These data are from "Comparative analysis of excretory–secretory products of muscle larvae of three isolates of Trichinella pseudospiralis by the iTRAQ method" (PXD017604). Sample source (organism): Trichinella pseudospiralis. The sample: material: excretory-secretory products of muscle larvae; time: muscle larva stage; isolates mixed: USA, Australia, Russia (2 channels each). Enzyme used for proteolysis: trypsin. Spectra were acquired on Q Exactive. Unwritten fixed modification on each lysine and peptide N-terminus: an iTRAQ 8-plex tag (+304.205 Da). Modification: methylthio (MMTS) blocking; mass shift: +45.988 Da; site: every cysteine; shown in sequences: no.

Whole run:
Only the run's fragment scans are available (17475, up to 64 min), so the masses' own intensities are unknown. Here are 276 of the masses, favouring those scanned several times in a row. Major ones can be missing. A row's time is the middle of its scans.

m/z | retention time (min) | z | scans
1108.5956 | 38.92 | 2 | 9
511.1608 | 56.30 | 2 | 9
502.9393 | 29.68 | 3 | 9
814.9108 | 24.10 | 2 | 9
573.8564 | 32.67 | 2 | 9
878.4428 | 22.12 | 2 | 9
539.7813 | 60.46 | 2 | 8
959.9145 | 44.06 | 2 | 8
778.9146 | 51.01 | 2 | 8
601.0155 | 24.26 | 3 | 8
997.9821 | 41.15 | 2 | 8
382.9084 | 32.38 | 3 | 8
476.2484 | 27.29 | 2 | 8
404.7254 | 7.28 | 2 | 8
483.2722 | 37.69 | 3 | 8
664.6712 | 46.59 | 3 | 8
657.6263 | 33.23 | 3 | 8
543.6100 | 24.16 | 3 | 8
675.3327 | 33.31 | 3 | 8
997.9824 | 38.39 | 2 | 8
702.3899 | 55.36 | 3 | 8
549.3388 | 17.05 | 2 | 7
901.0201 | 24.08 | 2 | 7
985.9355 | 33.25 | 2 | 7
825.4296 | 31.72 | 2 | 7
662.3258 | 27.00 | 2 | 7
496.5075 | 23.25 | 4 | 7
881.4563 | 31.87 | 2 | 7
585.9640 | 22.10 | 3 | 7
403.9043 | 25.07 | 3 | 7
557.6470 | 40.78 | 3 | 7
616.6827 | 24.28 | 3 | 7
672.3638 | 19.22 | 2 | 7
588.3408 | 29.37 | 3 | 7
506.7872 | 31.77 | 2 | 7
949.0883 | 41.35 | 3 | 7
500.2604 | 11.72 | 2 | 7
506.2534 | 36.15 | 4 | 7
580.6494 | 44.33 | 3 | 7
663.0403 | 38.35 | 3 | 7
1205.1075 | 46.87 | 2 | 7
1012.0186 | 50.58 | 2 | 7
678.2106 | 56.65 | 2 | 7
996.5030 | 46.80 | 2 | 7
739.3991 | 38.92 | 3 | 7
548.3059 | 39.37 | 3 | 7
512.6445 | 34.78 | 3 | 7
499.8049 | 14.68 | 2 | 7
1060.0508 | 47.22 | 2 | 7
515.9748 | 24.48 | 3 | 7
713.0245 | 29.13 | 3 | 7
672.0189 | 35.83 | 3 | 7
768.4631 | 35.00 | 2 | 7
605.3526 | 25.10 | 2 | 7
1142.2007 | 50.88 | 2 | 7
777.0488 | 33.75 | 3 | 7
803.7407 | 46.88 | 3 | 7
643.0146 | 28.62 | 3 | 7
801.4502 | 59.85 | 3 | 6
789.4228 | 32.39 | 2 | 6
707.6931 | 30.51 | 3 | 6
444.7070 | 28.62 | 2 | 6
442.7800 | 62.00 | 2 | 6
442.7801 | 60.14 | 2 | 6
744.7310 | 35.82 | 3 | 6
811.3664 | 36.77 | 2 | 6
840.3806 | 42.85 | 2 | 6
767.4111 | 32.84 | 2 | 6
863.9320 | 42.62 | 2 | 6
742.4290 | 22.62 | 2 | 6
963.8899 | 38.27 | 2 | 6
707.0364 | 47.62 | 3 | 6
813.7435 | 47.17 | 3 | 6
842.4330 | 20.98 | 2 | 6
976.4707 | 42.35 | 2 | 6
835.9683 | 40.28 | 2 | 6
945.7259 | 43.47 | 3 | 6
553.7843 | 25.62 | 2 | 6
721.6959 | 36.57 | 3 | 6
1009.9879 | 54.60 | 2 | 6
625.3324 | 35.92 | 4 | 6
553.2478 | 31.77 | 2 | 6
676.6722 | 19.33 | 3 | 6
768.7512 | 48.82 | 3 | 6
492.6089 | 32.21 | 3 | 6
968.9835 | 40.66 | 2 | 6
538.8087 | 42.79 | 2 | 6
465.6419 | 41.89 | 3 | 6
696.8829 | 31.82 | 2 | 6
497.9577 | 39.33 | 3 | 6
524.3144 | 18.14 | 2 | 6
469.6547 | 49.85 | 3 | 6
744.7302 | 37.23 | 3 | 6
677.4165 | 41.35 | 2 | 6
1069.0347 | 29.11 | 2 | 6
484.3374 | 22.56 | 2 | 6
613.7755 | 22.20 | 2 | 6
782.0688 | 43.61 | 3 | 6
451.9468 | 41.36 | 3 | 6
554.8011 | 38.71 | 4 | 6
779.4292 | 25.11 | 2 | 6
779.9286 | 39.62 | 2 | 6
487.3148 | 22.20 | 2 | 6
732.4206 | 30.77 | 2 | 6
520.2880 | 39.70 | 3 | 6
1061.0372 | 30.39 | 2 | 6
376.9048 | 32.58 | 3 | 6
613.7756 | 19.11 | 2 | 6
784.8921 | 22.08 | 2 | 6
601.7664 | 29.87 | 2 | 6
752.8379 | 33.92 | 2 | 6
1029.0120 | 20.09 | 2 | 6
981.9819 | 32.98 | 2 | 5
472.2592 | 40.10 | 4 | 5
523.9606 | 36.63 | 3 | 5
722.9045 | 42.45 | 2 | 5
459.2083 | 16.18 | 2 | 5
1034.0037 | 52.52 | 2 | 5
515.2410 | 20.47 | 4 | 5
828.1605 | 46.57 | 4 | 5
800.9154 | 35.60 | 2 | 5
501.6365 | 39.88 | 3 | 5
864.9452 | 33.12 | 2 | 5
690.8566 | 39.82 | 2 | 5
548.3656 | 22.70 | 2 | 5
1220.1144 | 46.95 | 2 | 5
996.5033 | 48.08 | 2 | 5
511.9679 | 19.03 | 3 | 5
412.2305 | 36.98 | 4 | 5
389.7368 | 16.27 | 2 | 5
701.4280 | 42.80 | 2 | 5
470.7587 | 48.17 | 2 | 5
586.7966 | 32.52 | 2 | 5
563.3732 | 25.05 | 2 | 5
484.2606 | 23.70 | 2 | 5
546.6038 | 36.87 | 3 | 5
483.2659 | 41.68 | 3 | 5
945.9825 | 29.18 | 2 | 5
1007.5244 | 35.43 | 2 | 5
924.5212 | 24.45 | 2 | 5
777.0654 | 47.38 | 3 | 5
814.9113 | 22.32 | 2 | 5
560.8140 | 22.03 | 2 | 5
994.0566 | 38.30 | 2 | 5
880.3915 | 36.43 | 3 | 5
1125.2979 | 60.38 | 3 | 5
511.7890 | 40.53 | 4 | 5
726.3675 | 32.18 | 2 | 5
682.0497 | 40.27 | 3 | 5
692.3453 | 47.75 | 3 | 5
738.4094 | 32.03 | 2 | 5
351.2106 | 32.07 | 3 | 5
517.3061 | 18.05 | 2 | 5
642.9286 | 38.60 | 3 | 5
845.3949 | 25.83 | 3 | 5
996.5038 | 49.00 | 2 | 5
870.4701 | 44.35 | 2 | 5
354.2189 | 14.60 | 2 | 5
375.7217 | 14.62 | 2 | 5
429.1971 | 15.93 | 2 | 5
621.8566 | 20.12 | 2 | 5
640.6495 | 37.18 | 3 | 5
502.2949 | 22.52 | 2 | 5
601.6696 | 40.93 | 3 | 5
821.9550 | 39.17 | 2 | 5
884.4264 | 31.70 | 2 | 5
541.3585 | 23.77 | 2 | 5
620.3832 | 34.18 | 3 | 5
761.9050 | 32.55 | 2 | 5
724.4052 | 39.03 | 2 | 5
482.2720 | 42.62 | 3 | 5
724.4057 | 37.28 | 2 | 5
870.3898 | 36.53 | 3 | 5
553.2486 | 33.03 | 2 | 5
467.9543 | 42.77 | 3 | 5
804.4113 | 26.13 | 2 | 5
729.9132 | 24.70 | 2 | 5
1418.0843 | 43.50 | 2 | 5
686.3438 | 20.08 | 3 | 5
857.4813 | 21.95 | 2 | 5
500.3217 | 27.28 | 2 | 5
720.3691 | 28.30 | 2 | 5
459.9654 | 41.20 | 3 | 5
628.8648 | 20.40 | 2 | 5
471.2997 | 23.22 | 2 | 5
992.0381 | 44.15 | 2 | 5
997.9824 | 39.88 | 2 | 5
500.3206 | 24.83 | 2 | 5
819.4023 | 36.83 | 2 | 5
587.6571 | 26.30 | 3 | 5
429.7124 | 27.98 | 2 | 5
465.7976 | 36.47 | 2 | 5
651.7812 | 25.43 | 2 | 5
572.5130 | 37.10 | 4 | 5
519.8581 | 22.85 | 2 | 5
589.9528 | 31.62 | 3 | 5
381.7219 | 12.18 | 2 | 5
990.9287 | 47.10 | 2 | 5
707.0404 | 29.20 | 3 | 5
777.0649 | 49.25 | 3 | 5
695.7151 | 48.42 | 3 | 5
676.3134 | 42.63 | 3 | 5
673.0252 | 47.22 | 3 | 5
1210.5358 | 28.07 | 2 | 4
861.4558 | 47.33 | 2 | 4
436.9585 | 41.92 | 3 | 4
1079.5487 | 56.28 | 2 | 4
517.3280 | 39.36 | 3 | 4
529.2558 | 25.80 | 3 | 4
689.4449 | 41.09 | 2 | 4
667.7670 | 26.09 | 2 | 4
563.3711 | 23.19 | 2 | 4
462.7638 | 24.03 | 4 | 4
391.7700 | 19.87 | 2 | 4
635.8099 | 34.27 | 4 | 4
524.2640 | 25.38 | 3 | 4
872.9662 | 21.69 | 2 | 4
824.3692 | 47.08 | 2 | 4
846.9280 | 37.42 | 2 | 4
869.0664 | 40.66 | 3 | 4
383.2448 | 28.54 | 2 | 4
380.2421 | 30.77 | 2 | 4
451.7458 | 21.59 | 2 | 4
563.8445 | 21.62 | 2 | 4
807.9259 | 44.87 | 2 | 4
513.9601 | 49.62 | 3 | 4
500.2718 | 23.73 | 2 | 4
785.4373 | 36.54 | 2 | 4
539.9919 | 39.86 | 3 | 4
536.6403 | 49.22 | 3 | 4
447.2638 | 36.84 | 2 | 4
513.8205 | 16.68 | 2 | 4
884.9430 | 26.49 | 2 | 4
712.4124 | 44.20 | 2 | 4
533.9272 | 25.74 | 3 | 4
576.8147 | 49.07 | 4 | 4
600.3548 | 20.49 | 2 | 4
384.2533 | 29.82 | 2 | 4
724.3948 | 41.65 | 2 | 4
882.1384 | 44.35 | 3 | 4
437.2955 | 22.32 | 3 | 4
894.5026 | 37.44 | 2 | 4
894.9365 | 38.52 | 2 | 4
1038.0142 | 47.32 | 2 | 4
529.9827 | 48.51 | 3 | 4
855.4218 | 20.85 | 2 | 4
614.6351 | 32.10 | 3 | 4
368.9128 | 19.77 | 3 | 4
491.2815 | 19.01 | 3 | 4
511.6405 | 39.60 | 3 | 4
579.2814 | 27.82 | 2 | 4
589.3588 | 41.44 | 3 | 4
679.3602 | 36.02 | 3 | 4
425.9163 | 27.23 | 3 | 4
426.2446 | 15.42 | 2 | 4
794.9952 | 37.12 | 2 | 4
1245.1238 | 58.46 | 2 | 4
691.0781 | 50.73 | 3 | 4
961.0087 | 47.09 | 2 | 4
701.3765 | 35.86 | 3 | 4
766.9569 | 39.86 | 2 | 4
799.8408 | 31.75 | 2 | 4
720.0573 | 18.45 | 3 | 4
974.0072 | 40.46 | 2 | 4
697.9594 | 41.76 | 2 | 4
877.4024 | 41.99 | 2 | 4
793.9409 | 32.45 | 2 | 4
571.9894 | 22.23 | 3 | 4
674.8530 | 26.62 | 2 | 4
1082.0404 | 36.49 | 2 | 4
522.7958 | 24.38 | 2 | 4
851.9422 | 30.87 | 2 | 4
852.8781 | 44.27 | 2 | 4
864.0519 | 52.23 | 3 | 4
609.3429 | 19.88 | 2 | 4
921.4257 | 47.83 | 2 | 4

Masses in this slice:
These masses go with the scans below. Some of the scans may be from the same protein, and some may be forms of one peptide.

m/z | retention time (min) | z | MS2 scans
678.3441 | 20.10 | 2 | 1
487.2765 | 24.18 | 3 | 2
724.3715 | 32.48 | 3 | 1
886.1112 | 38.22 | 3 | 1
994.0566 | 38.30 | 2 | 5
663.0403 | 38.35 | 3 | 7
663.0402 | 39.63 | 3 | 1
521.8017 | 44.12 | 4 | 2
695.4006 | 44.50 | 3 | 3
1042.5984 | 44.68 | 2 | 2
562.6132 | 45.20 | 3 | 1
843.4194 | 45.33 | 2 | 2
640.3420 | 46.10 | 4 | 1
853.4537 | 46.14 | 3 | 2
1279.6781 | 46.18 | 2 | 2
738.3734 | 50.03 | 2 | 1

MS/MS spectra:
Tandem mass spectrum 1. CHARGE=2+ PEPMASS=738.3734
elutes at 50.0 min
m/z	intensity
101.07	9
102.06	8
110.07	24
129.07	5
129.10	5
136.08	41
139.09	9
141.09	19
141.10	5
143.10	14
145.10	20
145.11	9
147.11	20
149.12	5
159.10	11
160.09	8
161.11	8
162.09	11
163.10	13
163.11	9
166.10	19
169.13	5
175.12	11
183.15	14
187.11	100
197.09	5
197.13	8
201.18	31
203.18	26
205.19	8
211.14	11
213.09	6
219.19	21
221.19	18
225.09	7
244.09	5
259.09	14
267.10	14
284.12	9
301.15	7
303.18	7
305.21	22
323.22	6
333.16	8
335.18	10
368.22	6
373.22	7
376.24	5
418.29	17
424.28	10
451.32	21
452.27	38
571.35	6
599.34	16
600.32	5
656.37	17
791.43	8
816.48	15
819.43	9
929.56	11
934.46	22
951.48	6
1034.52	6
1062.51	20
Sequence: FFGYDQINPA, 99%
Source protein: Myoglobin (GLBB, A0A0V1HP80)
What each peak is: {"187.11": "y2", "136.08": "immonium Y", "452.27": "b1", "934.46": "b5", "1062.51": "b6", "656.37": "b3", "599.34": "b2", "424.28": "a1", "101.07": "immonium Q", "284.12": "y3-17", "819.43": "b4", "791.43": "a4", "301.15": "y3", "571.35": "a2", "1034.52": "a6"}

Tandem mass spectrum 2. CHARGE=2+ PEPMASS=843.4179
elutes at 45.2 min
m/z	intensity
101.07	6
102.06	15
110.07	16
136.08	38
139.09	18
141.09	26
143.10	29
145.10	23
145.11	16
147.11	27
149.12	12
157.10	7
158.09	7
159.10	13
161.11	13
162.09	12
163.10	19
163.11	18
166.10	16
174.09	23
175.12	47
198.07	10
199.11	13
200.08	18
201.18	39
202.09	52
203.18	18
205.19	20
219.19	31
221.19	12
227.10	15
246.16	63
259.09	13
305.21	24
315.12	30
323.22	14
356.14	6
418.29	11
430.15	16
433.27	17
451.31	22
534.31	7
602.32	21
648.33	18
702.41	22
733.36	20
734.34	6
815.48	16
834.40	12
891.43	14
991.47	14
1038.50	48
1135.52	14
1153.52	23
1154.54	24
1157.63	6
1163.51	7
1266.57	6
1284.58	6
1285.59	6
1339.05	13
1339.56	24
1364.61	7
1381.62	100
Sequence: PMDFGTMNLEAR, 99%
Source protein: Transthyretin-like protein 46 (ttr-46, A0A0V1FSB9)
What each peak is: {"246.16": "y2", "1038.50": "y9", "175.12": "y1", "1153.52": "y10", "602.32": "y5", "733.36": "y6", "648.33": "b3", "102.06": "immonium E", "891.43": "y8", "1135.52": "y10-18", "834.40": "y7", "158.09": "y1-17", "1266.57": "y11-18", "1285.59": "y11 M+1", "1284.58": "y11"}

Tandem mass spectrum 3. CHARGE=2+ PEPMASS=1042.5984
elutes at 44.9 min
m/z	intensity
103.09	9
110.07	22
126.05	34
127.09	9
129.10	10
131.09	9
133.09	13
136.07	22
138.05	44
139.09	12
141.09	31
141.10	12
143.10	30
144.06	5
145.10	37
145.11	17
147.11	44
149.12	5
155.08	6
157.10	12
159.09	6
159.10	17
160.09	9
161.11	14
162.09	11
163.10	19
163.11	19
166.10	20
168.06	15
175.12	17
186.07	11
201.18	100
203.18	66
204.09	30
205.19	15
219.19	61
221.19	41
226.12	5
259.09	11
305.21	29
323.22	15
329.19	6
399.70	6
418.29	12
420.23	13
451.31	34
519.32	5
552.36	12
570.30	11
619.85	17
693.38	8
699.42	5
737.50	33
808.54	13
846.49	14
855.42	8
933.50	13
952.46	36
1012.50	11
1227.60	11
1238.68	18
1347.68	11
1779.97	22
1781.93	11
Sequence: KAWEDFFTK, 90%
Source protein: Myoglobin (GLBB, A0A0V1HP80)
What each peak is: {"451.31": "y1", "737.50": "b1", "305.21": "intact tag", "1238.68": "b5", "619.85": "b5^2", "846.49": "y4", "808.54": "b2", "552.36": "y2", "1347.68": "y8", "693.38": "b6^2", "159.09": "immonium W", "699.42": "y3"}

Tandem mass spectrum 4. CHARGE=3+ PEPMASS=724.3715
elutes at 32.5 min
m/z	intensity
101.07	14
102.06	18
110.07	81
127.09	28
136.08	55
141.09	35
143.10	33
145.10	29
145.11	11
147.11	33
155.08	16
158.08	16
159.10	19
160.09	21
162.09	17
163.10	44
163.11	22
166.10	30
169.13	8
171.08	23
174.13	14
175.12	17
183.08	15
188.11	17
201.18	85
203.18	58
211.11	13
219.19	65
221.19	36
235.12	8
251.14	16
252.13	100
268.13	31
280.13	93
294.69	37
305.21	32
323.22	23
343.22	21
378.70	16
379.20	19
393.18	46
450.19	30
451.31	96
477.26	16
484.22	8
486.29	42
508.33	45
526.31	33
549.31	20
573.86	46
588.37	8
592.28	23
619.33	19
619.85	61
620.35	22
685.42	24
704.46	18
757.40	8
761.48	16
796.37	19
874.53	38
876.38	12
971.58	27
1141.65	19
Sequence: GDN(+0.98)GFYALNNDPHK, 99%
Source protein: Alpha-amylase (Amy2, A0A0V1FDS7)
What each peak is: {"451.31": "y1", "110.07": "immonium H", "136.08": "immonium Y", "294.69": "y2^2", "685.42": "y3", "592.28": "b3", "343.22": "y3^2", "796.37": "b5", "477.26": "b2", "588.37": "y2"}

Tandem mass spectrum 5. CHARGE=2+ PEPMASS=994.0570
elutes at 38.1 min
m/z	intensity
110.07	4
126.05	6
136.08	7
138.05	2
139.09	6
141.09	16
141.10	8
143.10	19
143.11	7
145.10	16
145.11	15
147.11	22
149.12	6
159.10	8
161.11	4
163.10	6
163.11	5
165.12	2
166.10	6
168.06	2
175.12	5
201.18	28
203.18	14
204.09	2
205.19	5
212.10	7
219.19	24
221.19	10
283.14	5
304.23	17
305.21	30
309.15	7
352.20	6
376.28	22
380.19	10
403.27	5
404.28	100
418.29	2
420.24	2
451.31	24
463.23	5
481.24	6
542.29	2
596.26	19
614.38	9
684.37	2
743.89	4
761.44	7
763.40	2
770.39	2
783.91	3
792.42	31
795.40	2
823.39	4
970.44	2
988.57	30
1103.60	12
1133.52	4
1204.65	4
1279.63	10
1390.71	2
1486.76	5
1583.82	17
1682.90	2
Sequence: VPPNATN(+0.98)GGLFYK, 99%
Source protein: Myoglobin (GLBB, A0A0V1HP80)
What each peak is: {"404.28": "b1", "792.42": "y12^2", "305.21": "intact tag", "988.57": "y6", "451.31": "y1", "376.28": "a1", "596.26": "int(PPNATN(+0.98))", "1583.82": "y12", "1103.60": "y7", "380.19": "int(PPNA)", "614.38": "y2", "761.44": "y3", "309.15": "int(PPN)", "136.08": "immonium Y", "212.10": "int(PN)", "481.24": "int(PPNAT)", "283.14": "int(PNA)", "1486.76": "y11", "743.89": "y11^2", "1204.65": "y8", "783.91": "y12-17^2"}

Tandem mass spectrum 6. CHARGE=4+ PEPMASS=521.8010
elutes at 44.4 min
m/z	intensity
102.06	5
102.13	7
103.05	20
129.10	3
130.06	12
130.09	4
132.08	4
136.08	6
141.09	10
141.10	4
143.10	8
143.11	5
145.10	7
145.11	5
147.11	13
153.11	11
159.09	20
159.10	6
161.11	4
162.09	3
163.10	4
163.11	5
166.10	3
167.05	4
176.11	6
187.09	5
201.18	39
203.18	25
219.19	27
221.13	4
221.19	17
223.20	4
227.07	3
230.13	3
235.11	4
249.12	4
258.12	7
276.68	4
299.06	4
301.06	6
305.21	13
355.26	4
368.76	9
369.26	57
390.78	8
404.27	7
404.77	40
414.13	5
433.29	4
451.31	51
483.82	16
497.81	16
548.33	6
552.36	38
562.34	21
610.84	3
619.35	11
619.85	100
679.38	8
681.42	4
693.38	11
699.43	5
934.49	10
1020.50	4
The same neutral mass as scan 3, in a different charge state and at about the same time. Recurring here: that scan's b5^2, b6^2, y1, y2 and y3.
Sequence: KAWEDFFTK, 99%
Source protein: Myoglobin (GLBB, A0A0V1HP80)
What each peak is: {"619.85": "b5^2", "369.26": "b1^2", "451.31": "y1", "404.77": "b2^2", "552.36": "y2", "562.34": "b4^2", "159.09": "immonium W", "497.81": "b3^2", "305.21": "intact tag", "693.38": "b6^2", "258.12": "int(AW)", "699.43": "y3", "102.06": "immonium E", "221.13": "int(FT-28)", "249.12": "int(FT)", "276.68": "y2^2", "681.42": "y3-18", "610.84": "b5-18^2", "230.13": "int(AW-28)"}

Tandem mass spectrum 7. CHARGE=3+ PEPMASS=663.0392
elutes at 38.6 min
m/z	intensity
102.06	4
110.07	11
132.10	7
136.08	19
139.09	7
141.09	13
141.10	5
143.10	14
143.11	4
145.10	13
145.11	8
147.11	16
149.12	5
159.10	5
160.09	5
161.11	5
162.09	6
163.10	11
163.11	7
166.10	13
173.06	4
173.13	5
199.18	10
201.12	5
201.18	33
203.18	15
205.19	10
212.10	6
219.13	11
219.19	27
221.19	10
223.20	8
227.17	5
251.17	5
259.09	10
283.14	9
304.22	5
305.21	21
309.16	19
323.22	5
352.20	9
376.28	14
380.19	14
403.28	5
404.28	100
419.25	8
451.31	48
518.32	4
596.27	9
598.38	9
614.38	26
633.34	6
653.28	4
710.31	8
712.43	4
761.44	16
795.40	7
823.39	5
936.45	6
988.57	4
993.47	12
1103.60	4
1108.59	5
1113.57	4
Same neutral mass as scan 5, in a different charge state and at about the same time. The peaks in common include scan 5's b1, y1, y2, y3, y6 and y7.
Sequence: VPPNATN(+0.98)GGLFYK, 98%
Source protein: Myoglobin (GLBB, A0A0V1HP80)
What each peak is: {"404.28": "b1", "451.31": "y1", "614.38": "y2", "305.21": "intact tag", "136.08": "immonium Y", "309.16": "int(PPN)", "761.44": "y3", "376.28": "a1", "380.19": "int(PPNA)", "598.38": "b3", "1103.60": "y7", "712.43": "b4", "988.57": "y6", "1113.57": "b9"}

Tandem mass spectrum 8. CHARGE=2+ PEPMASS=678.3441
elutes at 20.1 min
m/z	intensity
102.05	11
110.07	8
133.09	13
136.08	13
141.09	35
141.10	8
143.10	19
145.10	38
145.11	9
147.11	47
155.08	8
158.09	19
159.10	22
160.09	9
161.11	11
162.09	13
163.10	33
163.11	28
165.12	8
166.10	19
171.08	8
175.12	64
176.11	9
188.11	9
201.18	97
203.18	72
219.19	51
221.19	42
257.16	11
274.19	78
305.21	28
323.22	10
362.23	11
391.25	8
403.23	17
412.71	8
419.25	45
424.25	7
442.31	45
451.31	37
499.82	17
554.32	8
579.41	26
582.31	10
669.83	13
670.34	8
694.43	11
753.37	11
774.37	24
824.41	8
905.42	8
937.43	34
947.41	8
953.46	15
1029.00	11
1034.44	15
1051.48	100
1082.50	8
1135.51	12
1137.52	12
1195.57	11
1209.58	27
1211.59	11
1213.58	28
Sequence: NYGNAEEVR, 99%
Source protein: Alpha-amylase (Amy2, A0A0V1FDS7)
What each peak is: {"274.19": "y2", "175.12": "y1", "419.25": "b1", "937.43": "y8", "774.37": "y7", "158.09": "y1-17", "403.23": "y3", "953.46": "b6", "136.08": "immonium Y", "669.83": "precursor-17^2", "753.37": "b4", "257.16": "y2-17", "102.05": "immonium E", "582.31": "b2", "554.32": "a2", "1082.50": "b7", "824.41": "b5", "391.25": "a1"}

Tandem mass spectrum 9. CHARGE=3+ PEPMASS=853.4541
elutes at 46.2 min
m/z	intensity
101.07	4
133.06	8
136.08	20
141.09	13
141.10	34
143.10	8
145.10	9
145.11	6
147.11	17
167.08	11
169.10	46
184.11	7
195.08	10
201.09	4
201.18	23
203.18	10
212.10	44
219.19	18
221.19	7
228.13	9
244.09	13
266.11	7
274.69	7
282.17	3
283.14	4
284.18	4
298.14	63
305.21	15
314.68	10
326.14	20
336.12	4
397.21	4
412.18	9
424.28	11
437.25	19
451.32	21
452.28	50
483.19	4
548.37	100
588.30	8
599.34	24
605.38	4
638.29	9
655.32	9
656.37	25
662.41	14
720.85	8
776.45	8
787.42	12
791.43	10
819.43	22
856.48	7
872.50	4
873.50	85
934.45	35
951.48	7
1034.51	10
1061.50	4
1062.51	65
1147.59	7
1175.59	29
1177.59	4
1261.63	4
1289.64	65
Compared with scan 1, this peptide measures about 1082.61 Da heavier. Recurring here: that scan's b1, b2, b3, b4, b5 and b6.
Sequence: FFGYDQINPAEVPNNPK, 99%
Source protein: Myoglobin (GLBB, A0A0V1HP80)
What each peak is: {"548.37": "y2", "873.50": "y5", "1289.64": "b8", "1062.51": "b6", "298.14": "int(PAE)", "452.28": "b1", "169.10": "int(PA)", "212.10": "int(NP)", "934.45": "b5", "141.10": "int(PA-28)", "1175.59": "b7", "656.37": "b3", "599.34": "b2", "819.43": "b4", "451.32": "y1", "326.14": "int(PNN)", "136.08": "immonium Y", "437.25": "y5^2", "662.41": "y3", "244.09": "int(DQ)", "424.28": "a1", "1034.51": "a6", "791.43": "a4", "412.18": "int(NPAE)", "228.13": "int(IN)", "776.45": "y4", "274.69": "y2^2", "856.48": "y5-17", "184.11": "int(NP-28)", "483.19": "int(FGYD)", "283.14": "int(NPA)", "201.09": "int(AE)", "397.21": "int(PAEV)", "336.12": "int(GYD)", "101.07": "immonium Q"}

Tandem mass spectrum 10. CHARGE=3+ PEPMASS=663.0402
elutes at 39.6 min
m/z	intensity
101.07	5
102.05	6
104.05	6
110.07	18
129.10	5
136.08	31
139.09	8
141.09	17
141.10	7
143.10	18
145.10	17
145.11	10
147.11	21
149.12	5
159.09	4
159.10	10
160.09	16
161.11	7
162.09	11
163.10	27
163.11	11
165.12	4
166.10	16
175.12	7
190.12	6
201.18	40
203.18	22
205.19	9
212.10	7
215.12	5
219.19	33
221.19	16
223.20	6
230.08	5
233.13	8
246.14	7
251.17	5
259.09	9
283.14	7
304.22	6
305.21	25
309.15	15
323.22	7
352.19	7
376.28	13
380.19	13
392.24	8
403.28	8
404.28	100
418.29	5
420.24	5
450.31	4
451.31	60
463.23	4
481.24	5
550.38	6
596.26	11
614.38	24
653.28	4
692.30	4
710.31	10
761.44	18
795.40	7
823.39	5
Sequence: VPPNATN(+0.98)GGLFYK, 45%; something unlisted, 55%
Source protein: Myoglobin (GLBB, A0A0V1HP80), if the peptide is right
What each peak is: {"404.28": "b1", "451.31": "y1", "136.08": "immonium Y", "614.38": "y2", "761.44": "y3", "309.15": "int(PPN)", "380.19": "int(PPNA)", "376.28": "a1", "596.26": "int(PPNATN(+0.98))", "283.14": "int(PNA)", "230.08": "int(N(+0.98)GG)", "481.24": "int(GLFY)"}

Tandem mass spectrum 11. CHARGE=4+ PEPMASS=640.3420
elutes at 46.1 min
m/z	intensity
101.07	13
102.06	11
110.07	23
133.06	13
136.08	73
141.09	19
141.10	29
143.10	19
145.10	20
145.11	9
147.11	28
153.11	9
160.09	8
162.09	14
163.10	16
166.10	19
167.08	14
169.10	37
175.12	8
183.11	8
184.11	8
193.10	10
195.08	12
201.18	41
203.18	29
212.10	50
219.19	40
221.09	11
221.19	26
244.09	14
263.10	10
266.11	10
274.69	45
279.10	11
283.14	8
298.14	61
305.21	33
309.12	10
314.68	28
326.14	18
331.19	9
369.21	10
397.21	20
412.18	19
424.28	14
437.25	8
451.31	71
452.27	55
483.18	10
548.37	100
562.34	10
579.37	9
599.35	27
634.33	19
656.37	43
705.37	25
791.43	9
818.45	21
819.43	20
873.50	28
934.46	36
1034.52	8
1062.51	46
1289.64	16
The same neutral mass as scan 9, in a different charge state and at about the same time. The peaks in common include scan 9's b5, b6, b8, y1, y2, y2^2, y5 and y5^2.
Sequence: FFGYDQINPAEVPNNPK, 99%
Source protein: Myoglobin (GLBB, A0A0V1HP80)
What each peak is: {"548.37": "y2", "136.08": "immonium Y", "451.31": "y1", "298.14": "int(PAE)", "452.27": "b1", "1062.51": "b6", "274.69": "y2^2", "656.37": "b3", "934.46": "b5", "305.21": "intact tag", "873.50": "y5", "599.35": "b2", "819.43": "b4", "397.21": "int(PAEV)", "412.18": "int(NPAE)", "326.14": "int(PNN)", "1289.64": "b8", "424.28": "a1", "101.07": "immonium Q", "102.06": "immonium E", "483.18": "int(FGYD)", "791.43": "a4", "437.25": "y5^2", "283.14": "int(NPA)", "1034.52": "a6"}

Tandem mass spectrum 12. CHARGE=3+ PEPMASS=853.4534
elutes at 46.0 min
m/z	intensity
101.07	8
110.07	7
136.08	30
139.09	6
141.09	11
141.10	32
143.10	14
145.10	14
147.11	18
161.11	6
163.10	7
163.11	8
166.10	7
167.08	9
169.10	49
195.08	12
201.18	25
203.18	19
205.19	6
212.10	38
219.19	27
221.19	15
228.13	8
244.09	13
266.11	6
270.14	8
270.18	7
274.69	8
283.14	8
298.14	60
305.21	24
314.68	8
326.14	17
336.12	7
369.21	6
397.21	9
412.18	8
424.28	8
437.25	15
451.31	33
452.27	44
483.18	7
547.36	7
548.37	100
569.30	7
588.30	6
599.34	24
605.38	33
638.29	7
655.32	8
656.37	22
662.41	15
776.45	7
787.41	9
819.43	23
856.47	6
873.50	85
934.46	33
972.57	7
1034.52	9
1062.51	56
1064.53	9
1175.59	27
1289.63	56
The same neutral mass as scan 11, at another charge and at about the same time. The peaks in common include that scan's b5, b6, b8, y1, y2, y2^2, y5 and y5^2.
Sequence: FFGYDQINPAEVPNNPK, 99%
Source protein: Myoglobin (GLBB, A0A0V1HP80)
What each peak is: {"548.37": "y2", "873.50": "y5", "298.14": "int(PAE)", "1062.51": "b6", "1289.63": "b8", "169.10": "int(PA)", "452.27": "b1", "212.10": "int(NP)", "934.46": "b5", "451.31": "y1", "141.10": "int(PA-28)", "136.08": "immonium Y", "1175.59": "b7", "305.21": "intact tag", "599.34": "b2", "819.43": "b4", "656.37": "b3", "326.14": "int(PNN)", "437.25": "y5^2", "662.41": "y3", "244.09": "int(DQ)", "1034.52": "a6", "397.21": "int(PAEV)", "283.14": "int(NPA)", "412.18": "int(NPAE)", "424.28": "a1", "228.13": "int(IN)", "101.07": "immonium Q", "274.69": "y2^2", "336.12": "int(GYD)", "483.18": "int(FGYD)", "776.45": "y4", "972.57": "y6", "856.47": "y5-17"}

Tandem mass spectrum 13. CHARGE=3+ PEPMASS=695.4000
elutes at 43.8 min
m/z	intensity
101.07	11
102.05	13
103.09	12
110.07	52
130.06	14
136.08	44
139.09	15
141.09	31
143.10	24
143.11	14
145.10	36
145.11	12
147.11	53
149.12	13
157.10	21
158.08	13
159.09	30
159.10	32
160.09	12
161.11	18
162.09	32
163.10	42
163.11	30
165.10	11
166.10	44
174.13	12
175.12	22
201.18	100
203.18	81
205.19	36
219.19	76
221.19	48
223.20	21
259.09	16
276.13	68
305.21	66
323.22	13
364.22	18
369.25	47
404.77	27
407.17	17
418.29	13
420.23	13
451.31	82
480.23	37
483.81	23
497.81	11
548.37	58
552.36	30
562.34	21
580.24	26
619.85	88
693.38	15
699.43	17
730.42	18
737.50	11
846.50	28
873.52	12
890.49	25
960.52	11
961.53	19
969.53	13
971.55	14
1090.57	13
The same neutral mass as scan 6, at another charge. The peaks in common include that scan's b2^2, b3^2, b4^2, b5^2, b6^2, y1, y2 and y3.
Sequence: KAWEDFFTK, 99%
Source protein: Myoglobin (GLBB, A0A0V1HP80)
What each peak is: {"619.85": "b5^2", "451.31": "y1", "305.21": "intact tag", "369.25": "b1^2", "159.09": "immonium W", "552.36": "y2", "846.50": "y4", "404.77": "b2^2", "562.34": "b4^2", "961.53": "y5", "699.43": "y3", "693.38": "b6^2", "102.05": "immonium E", "1090.57": "y6", "737.50": "b1", "497.81": "b3^2"}

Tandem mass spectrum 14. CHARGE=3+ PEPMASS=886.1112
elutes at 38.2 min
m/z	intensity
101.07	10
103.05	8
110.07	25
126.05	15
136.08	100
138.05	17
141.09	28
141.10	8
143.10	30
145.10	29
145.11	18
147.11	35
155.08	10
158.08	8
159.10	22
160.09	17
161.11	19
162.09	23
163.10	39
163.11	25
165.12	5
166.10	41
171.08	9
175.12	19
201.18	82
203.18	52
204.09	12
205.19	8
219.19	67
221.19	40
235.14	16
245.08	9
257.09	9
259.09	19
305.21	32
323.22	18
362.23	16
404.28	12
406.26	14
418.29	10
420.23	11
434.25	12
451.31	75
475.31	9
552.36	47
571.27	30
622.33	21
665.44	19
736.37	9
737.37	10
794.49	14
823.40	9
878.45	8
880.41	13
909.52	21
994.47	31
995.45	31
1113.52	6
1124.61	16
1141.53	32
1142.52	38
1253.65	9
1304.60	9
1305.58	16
Sequence: TTDNSGNFYVEGSADELTK, 99%
Source protein: Transthyretin-like protein 46 (ttr-46, A0A0V1FSB9)
What each peak is: {"136.08": "immonium Y", "451.31": "y1", "552.36": "y2", "1141.53": "b8", "994.47": "b7", "622.33": "b3", "909.52": "y5", "665.44": "y3", "1124.61": "y8", "406.26": "b1", "794.49": "y4", "880.41": "b6", "823.40": "b5", "736.37": "b4", "1304.60": "b9", "1253.65": "y9"}

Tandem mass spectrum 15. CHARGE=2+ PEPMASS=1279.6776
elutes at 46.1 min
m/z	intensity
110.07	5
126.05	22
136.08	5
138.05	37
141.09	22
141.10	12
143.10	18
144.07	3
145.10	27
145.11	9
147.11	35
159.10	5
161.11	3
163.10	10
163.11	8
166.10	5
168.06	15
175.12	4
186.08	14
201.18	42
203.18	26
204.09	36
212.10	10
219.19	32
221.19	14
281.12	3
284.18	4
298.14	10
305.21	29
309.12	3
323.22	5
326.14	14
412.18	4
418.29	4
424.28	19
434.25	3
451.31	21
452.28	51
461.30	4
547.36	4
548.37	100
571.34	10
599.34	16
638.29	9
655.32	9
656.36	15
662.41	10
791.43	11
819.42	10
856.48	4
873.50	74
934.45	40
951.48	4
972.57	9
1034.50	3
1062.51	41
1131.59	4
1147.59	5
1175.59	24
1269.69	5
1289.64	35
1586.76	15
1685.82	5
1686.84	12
Same neutral mass as scan 9, in a different charge state and at about the same time. Shared peaks include that scan's b5, b6, b7, b8, y1, y2, y3 and y5.
Sequence: FFGYDQINPAEVPNNPK, 99%
Source protein: Myoglobin (GLBB, A0A0V1HP80)
What each peak is: {"548.37": "y2", "873.50": "y5", "452.28": "b1", "1062.51": "b6", "934.45": "b5", "1289.64": "b8", "305.21": "intact tag", "1175.59": "b7", "451.31": "y1", "424.28": "a1", "599.34": "b2", "656.36": "b3", "1586.76": "b11", "326.14": "int(PNN)", "791.43": "a4", "212.10": "int(NP)", "819.42": "b4", "571.34": "a2", "662.41": "y3", "972.57": "y6", "1147.59": "a7", "1685.82": "b12", "136.08": "immonium Y", "1269.69": "y9", "856.48": "y5-17", "412.18": "int(NPAE)"}

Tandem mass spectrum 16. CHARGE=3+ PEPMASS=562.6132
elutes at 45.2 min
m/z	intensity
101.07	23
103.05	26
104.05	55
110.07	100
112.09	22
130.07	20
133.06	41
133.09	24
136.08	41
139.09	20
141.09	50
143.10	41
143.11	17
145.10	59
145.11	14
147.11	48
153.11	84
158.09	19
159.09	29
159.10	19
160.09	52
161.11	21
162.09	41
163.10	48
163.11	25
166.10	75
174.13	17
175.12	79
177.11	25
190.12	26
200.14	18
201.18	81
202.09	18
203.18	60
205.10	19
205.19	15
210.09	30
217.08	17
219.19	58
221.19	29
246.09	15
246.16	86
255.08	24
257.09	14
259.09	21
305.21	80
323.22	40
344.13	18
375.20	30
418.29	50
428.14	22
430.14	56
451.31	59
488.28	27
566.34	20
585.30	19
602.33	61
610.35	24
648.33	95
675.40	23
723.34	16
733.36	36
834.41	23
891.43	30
Same neutral mass as scan 2, in a different charge state and at about the same time. Recurring here: that scan's b3, y1, y2, y5, y6, y7 and y8.
Sequence: PMDFGTMNLEAR, 99%
Source protein: Transthyretin-like protein 46 (ttr-46, A0A0V1FSB9)
What each peak is: {"648.33": "b3", "246.16": "y2", "175.12": "y1", "602.33": "y5", "104.05": "immonium M", "733.36": "y6", "375.20": "y3", "891.43": "y8", "488.28": "y4", "834.41": "y7", "112.09": "immonium R-17", "585.30": "y5-17", "158.09": "y1-17"}

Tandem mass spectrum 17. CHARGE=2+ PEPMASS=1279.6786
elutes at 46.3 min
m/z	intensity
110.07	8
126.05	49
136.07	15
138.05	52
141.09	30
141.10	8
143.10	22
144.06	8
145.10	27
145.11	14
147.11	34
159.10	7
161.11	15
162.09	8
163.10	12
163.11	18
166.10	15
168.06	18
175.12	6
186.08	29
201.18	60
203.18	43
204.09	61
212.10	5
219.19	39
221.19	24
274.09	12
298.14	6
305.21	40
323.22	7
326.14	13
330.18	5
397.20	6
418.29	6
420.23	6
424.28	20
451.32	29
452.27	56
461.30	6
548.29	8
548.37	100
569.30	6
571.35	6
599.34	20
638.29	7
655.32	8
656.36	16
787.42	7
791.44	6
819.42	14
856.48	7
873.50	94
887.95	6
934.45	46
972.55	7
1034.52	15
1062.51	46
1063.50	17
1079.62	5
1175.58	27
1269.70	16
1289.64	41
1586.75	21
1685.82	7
Same precursor as scan 15 and at about the same time. Shared peaks include scan 15's b8, b11, b12, y1, y2, y5, y6 and y9.
Sequence: FFGYDQINPAEVPNNPK, 99%
Source protein: Myoglobin (GLBB, A0A0V1HP80)
What each peak is: {"548.37": "y2", "873.50": "y5", "452.27": "b1", "1062.51": "b6", "934.45": "b5", "1289.64": "b8", "305.21": "intact tag", "451.32": "y1", "1175.58": "b7", "1586.75": "b11", "424.28": "a1", "599.34": "b2", "1269.70": "y9", "656.36": "b3", "136.07": "immonium Y", "1034.52": "a6", "819.42": "b4", "326.14": "int(PNN)", "972.55": "y6", "1685.82": "b12", "856.48": "y5-17", "571.35": "a2", "397.20": "int(PAEV)"}

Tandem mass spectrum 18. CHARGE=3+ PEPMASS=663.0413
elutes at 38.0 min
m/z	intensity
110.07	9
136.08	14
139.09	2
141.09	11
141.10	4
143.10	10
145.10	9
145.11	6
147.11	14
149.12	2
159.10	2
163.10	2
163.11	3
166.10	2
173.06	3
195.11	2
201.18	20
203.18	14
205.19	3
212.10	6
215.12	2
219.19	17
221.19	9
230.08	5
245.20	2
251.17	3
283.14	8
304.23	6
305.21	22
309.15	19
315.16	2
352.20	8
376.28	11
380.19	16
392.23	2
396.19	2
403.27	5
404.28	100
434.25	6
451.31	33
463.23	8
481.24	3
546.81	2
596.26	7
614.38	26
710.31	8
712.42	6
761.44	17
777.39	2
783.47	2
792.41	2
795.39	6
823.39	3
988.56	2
Same neutral mass as scan 5, in a different charge state and at about the same time. Shared peaks include scan 5's b1, y1, y2, y3, y6 and y12^2.
Sequence: VPPNATN(+0.98)GGLFYK, 90%
Source protein: Myoglobin (GLBB, A0A0V1HP80)
What each peak is: {"404.28": "b1", "451.31": "y1", "614.38": "y2", "305.21": "intact tag", "309.15": "int(PPN)", "761.44": "y3", "380.19": "int(PPNA)", "136.08": "immonium Y", "376.28": "a1", "596.26": "int(PPNATN(+0.98))", "212.10": "int(PN)", "712.42": "b4", "230.08": "int(N(+0.98)GG)", "173.06": "int(N(+0.98)G)", "481.24": "int(GLFY)", "195.11": "int(PP)", "988.56": "y6", "783.47": "b5", "792.41": "y12^2"}

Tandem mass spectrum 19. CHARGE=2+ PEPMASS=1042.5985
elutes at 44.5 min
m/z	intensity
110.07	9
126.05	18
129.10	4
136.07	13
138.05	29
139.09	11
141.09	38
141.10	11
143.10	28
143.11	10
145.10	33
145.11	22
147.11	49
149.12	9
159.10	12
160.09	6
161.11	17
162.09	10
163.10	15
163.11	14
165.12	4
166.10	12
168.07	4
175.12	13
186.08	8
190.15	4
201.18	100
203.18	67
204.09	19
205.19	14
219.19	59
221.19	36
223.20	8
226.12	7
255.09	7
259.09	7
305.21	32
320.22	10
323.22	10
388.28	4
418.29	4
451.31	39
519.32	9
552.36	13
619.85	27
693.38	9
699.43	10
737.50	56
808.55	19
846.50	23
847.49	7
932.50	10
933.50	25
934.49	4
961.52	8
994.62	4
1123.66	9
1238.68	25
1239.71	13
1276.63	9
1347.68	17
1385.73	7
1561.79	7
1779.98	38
The same precursor as scan 3 and at about the same time. Recurring here: scan 3's b5, b5^2, b6^2, y1, y2, y3, y4 and y8.
Sequence: KAWEDFFTK, 99%
Source protein: Myoglobin (GLBB, A0A0V1HP80)
What each peak is: {"737.50": "b1", "451.31": "y1", "305.21": "intact tag", "619.85": "b5^2", "1238.68": "b5", "846.50": "y4", "808.55": "b2", "1347.68": "y8", "552.36": "y2", "699.43": "y3", "693.38": "b6^2", "1123.66": "b4", "1276.63": "y7", "961.52": "y5", "1385.73": "b6", "994.62": "b3"}

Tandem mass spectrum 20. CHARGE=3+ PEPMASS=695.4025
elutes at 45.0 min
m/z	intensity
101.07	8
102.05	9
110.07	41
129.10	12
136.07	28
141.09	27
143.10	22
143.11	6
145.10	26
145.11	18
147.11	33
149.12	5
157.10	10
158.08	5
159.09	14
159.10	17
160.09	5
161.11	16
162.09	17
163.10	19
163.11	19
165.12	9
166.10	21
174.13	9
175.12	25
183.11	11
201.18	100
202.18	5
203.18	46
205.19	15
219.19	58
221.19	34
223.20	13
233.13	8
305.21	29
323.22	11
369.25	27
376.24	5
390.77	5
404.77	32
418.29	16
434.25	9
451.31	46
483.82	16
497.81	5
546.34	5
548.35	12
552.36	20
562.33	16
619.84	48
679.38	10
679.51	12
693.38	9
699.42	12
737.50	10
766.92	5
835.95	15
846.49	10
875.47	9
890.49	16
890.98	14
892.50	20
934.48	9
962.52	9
Same neutral mass as scan 19, in a different charge state. The peaks in common include that scan's b1, b5^2, b6^2, y1, y2, y3 and y4.
Sequence: KAWEDFFTK, 99%
Source protein: Myoglobin (GLBB, A0A0V1HP80)
What each peak is: {"619.84": "b5^2", "451.31": "y1", "404.77": "b2^2", "305.21": "intact tag", "369.25": "b1^2", "552.36": "y2", "562.33": "b4^2", "159.09": "immonium W", "699.42": "y3", "846.49": "y4", "737.50": "b1", "102.05": "immonium E", "693.38": "b6^2", "497.81": "b3^2"}

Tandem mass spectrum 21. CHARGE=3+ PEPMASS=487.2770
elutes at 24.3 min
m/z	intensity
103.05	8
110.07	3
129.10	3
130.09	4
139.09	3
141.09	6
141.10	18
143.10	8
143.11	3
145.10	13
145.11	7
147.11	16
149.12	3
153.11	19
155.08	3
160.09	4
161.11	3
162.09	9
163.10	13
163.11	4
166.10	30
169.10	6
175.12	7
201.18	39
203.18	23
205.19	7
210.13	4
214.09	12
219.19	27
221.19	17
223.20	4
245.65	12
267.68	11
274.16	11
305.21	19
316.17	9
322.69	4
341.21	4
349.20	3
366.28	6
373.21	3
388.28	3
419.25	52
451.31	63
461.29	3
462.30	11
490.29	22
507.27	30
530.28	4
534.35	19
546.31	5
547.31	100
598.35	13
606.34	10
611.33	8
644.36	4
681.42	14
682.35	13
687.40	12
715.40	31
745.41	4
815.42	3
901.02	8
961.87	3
Sequence: NAGPAFM(+15.99)K, 99%
Source protein: Myoglobin (GLBB, A0A0V1HP80)
What each peak is: {"547.31": "b3", "451.31": "y1", "419.25": "b1", "715.40": "b5", "490.29": "b2", "534.35": "y2-64", "305.21": "intact tag", "681.42": "y3-64", "598.35": "y2", "687.40": "a5", "462.30": "a2", "644.36": "b4", "530.28": "b3-17", "745.41": "y3", "341.21": "y3-64^2", "373.21": "y3^2"}

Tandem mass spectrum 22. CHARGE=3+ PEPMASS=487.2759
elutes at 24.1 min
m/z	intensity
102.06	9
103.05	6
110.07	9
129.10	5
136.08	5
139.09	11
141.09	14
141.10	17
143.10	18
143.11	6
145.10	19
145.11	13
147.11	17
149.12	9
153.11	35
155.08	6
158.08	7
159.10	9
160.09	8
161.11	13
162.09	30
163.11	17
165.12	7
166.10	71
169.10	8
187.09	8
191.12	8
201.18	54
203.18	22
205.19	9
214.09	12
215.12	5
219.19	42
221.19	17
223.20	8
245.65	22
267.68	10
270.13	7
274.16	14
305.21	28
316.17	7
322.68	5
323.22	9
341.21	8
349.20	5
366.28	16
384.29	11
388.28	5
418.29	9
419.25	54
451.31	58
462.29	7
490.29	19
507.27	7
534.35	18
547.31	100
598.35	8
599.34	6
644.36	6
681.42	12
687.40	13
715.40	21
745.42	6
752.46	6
The same precursor as scan 21 and at about the same time. Shared peaks include scan 21's b1, b2, b3, b4, b5, y1, y2 and y3.
Sequence: NAGPAFM(+15.99)K, 99%
Source protein: Myoglobin (GLBB, A0A0V1HP80)
What each peak is: {"547.31": "b3", "451.31": "y1", "419.25": "b1", "305.21": "intact tag", "715.40": "b5", "490.29": "b2", "534.35": "y2-64", "687.40": "a5", "681.42": "y3-64", "598.35": "y2", "462.29": "a2", "752.46": "y4-64", "644.36": "b4", "745.42": "y3"}

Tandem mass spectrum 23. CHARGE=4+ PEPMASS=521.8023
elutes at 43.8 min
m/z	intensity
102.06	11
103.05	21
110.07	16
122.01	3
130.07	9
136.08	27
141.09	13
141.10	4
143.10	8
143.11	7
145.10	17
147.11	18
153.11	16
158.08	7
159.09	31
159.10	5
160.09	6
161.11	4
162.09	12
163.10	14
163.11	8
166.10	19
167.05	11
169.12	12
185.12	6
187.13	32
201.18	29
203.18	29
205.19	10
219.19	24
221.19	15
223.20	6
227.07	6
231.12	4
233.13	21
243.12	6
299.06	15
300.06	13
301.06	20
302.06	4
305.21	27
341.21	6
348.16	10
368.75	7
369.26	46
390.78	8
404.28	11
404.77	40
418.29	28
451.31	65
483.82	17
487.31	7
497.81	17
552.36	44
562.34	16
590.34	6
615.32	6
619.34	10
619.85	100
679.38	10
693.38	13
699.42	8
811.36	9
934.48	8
The same neutral mass as scan 13, in a different charge state and at about the same time. Recurring here: that scan's b2^2, b3^2, b4^2, b5^2, b6^2, y1, y2 and y3.
Sequence: KAWEDFFTK, 99%
Source protein: Myoglobin (GLBB, A0A0V1HP80)
What each peak is: {"619.85": "b5^2", "451.31": "y1", "369.26": "b1^2", "552.36": "y2", "404.77": "b2^2", "159.09": "immonium W", "305.21": "intact tag", "497.81": "b3^2", "562.34": "b4^2", "693.38": "b6^2", "102.06": "immonium E", "699.42": "y3", "341.21": "y3-18^2"}

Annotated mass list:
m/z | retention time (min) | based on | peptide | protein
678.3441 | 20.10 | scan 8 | NYGNAEEVR | Amy2
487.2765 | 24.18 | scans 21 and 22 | NAGPAFM(+15.99)K | GLBB
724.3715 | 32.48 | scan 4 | GDN(+0.98)GFYALNNDPHK | Amy2
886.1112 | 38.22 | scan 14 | TTDNSGNFYVEGSADELTK | ttr-46
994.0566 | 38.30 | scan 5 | VPPNATN(+0.98)GGLFYK | GLBB
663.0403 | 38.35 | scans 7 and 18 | VPPNATN(+0.98)GGLFYK | GLBB
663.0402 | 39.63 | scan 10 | VPPNATN(+0.98)GGLFYK (only a guess) | GLBB, if the peptide is right
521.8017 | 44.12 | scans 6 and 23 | KAWEDFFTK | GLBB
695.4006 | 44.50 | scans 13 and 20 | KAWEDFFTK | GLBB
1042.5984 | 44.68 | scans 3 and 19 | KAWEDFFTK | GLBB
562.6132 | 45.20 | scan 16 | PMDFGTMNLEAR | ttr-46
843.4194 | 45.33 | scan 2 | PMDFGTMNLEAR | ttr-46
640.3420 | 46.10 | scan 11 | FFGYDQINPAEVPNNPK | GLBB
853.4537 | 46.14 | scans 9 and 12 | FFGYDQINPAEVPNNPK | GLBB
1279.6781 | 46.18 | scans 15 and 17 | FFGYDQINPAEVPNNPK | GLBB
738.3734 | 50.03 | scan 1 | FFGYDQINPA | GLBB

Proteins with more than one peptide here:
- Scans 1, 3, 5, 6, 7, 9, 11, 12, 13, 15, 17, 18, 19, 20, 21, 22 and 23: 5 peptides of Myoglobin (GLBB, A0A0V1HP80). These scans cover residues 19-31, 44-60, 108-115 and 129-137 of its 145 residues. Scan 10 may belong here too.
- Scans 2, 14 and 16: 2 peptides of Transthyretin-like protein 46 (ttr-46, A0A0V1FSB9). These scans cover residues 63-81 and 120-131 of its 139 residues.
- Scans 4 and 8: 2 peptides of Alpha-amylase (Amy2, A0A0V1FDS7). These scans cover residues 178-186 and 442-455 of its 730 residues.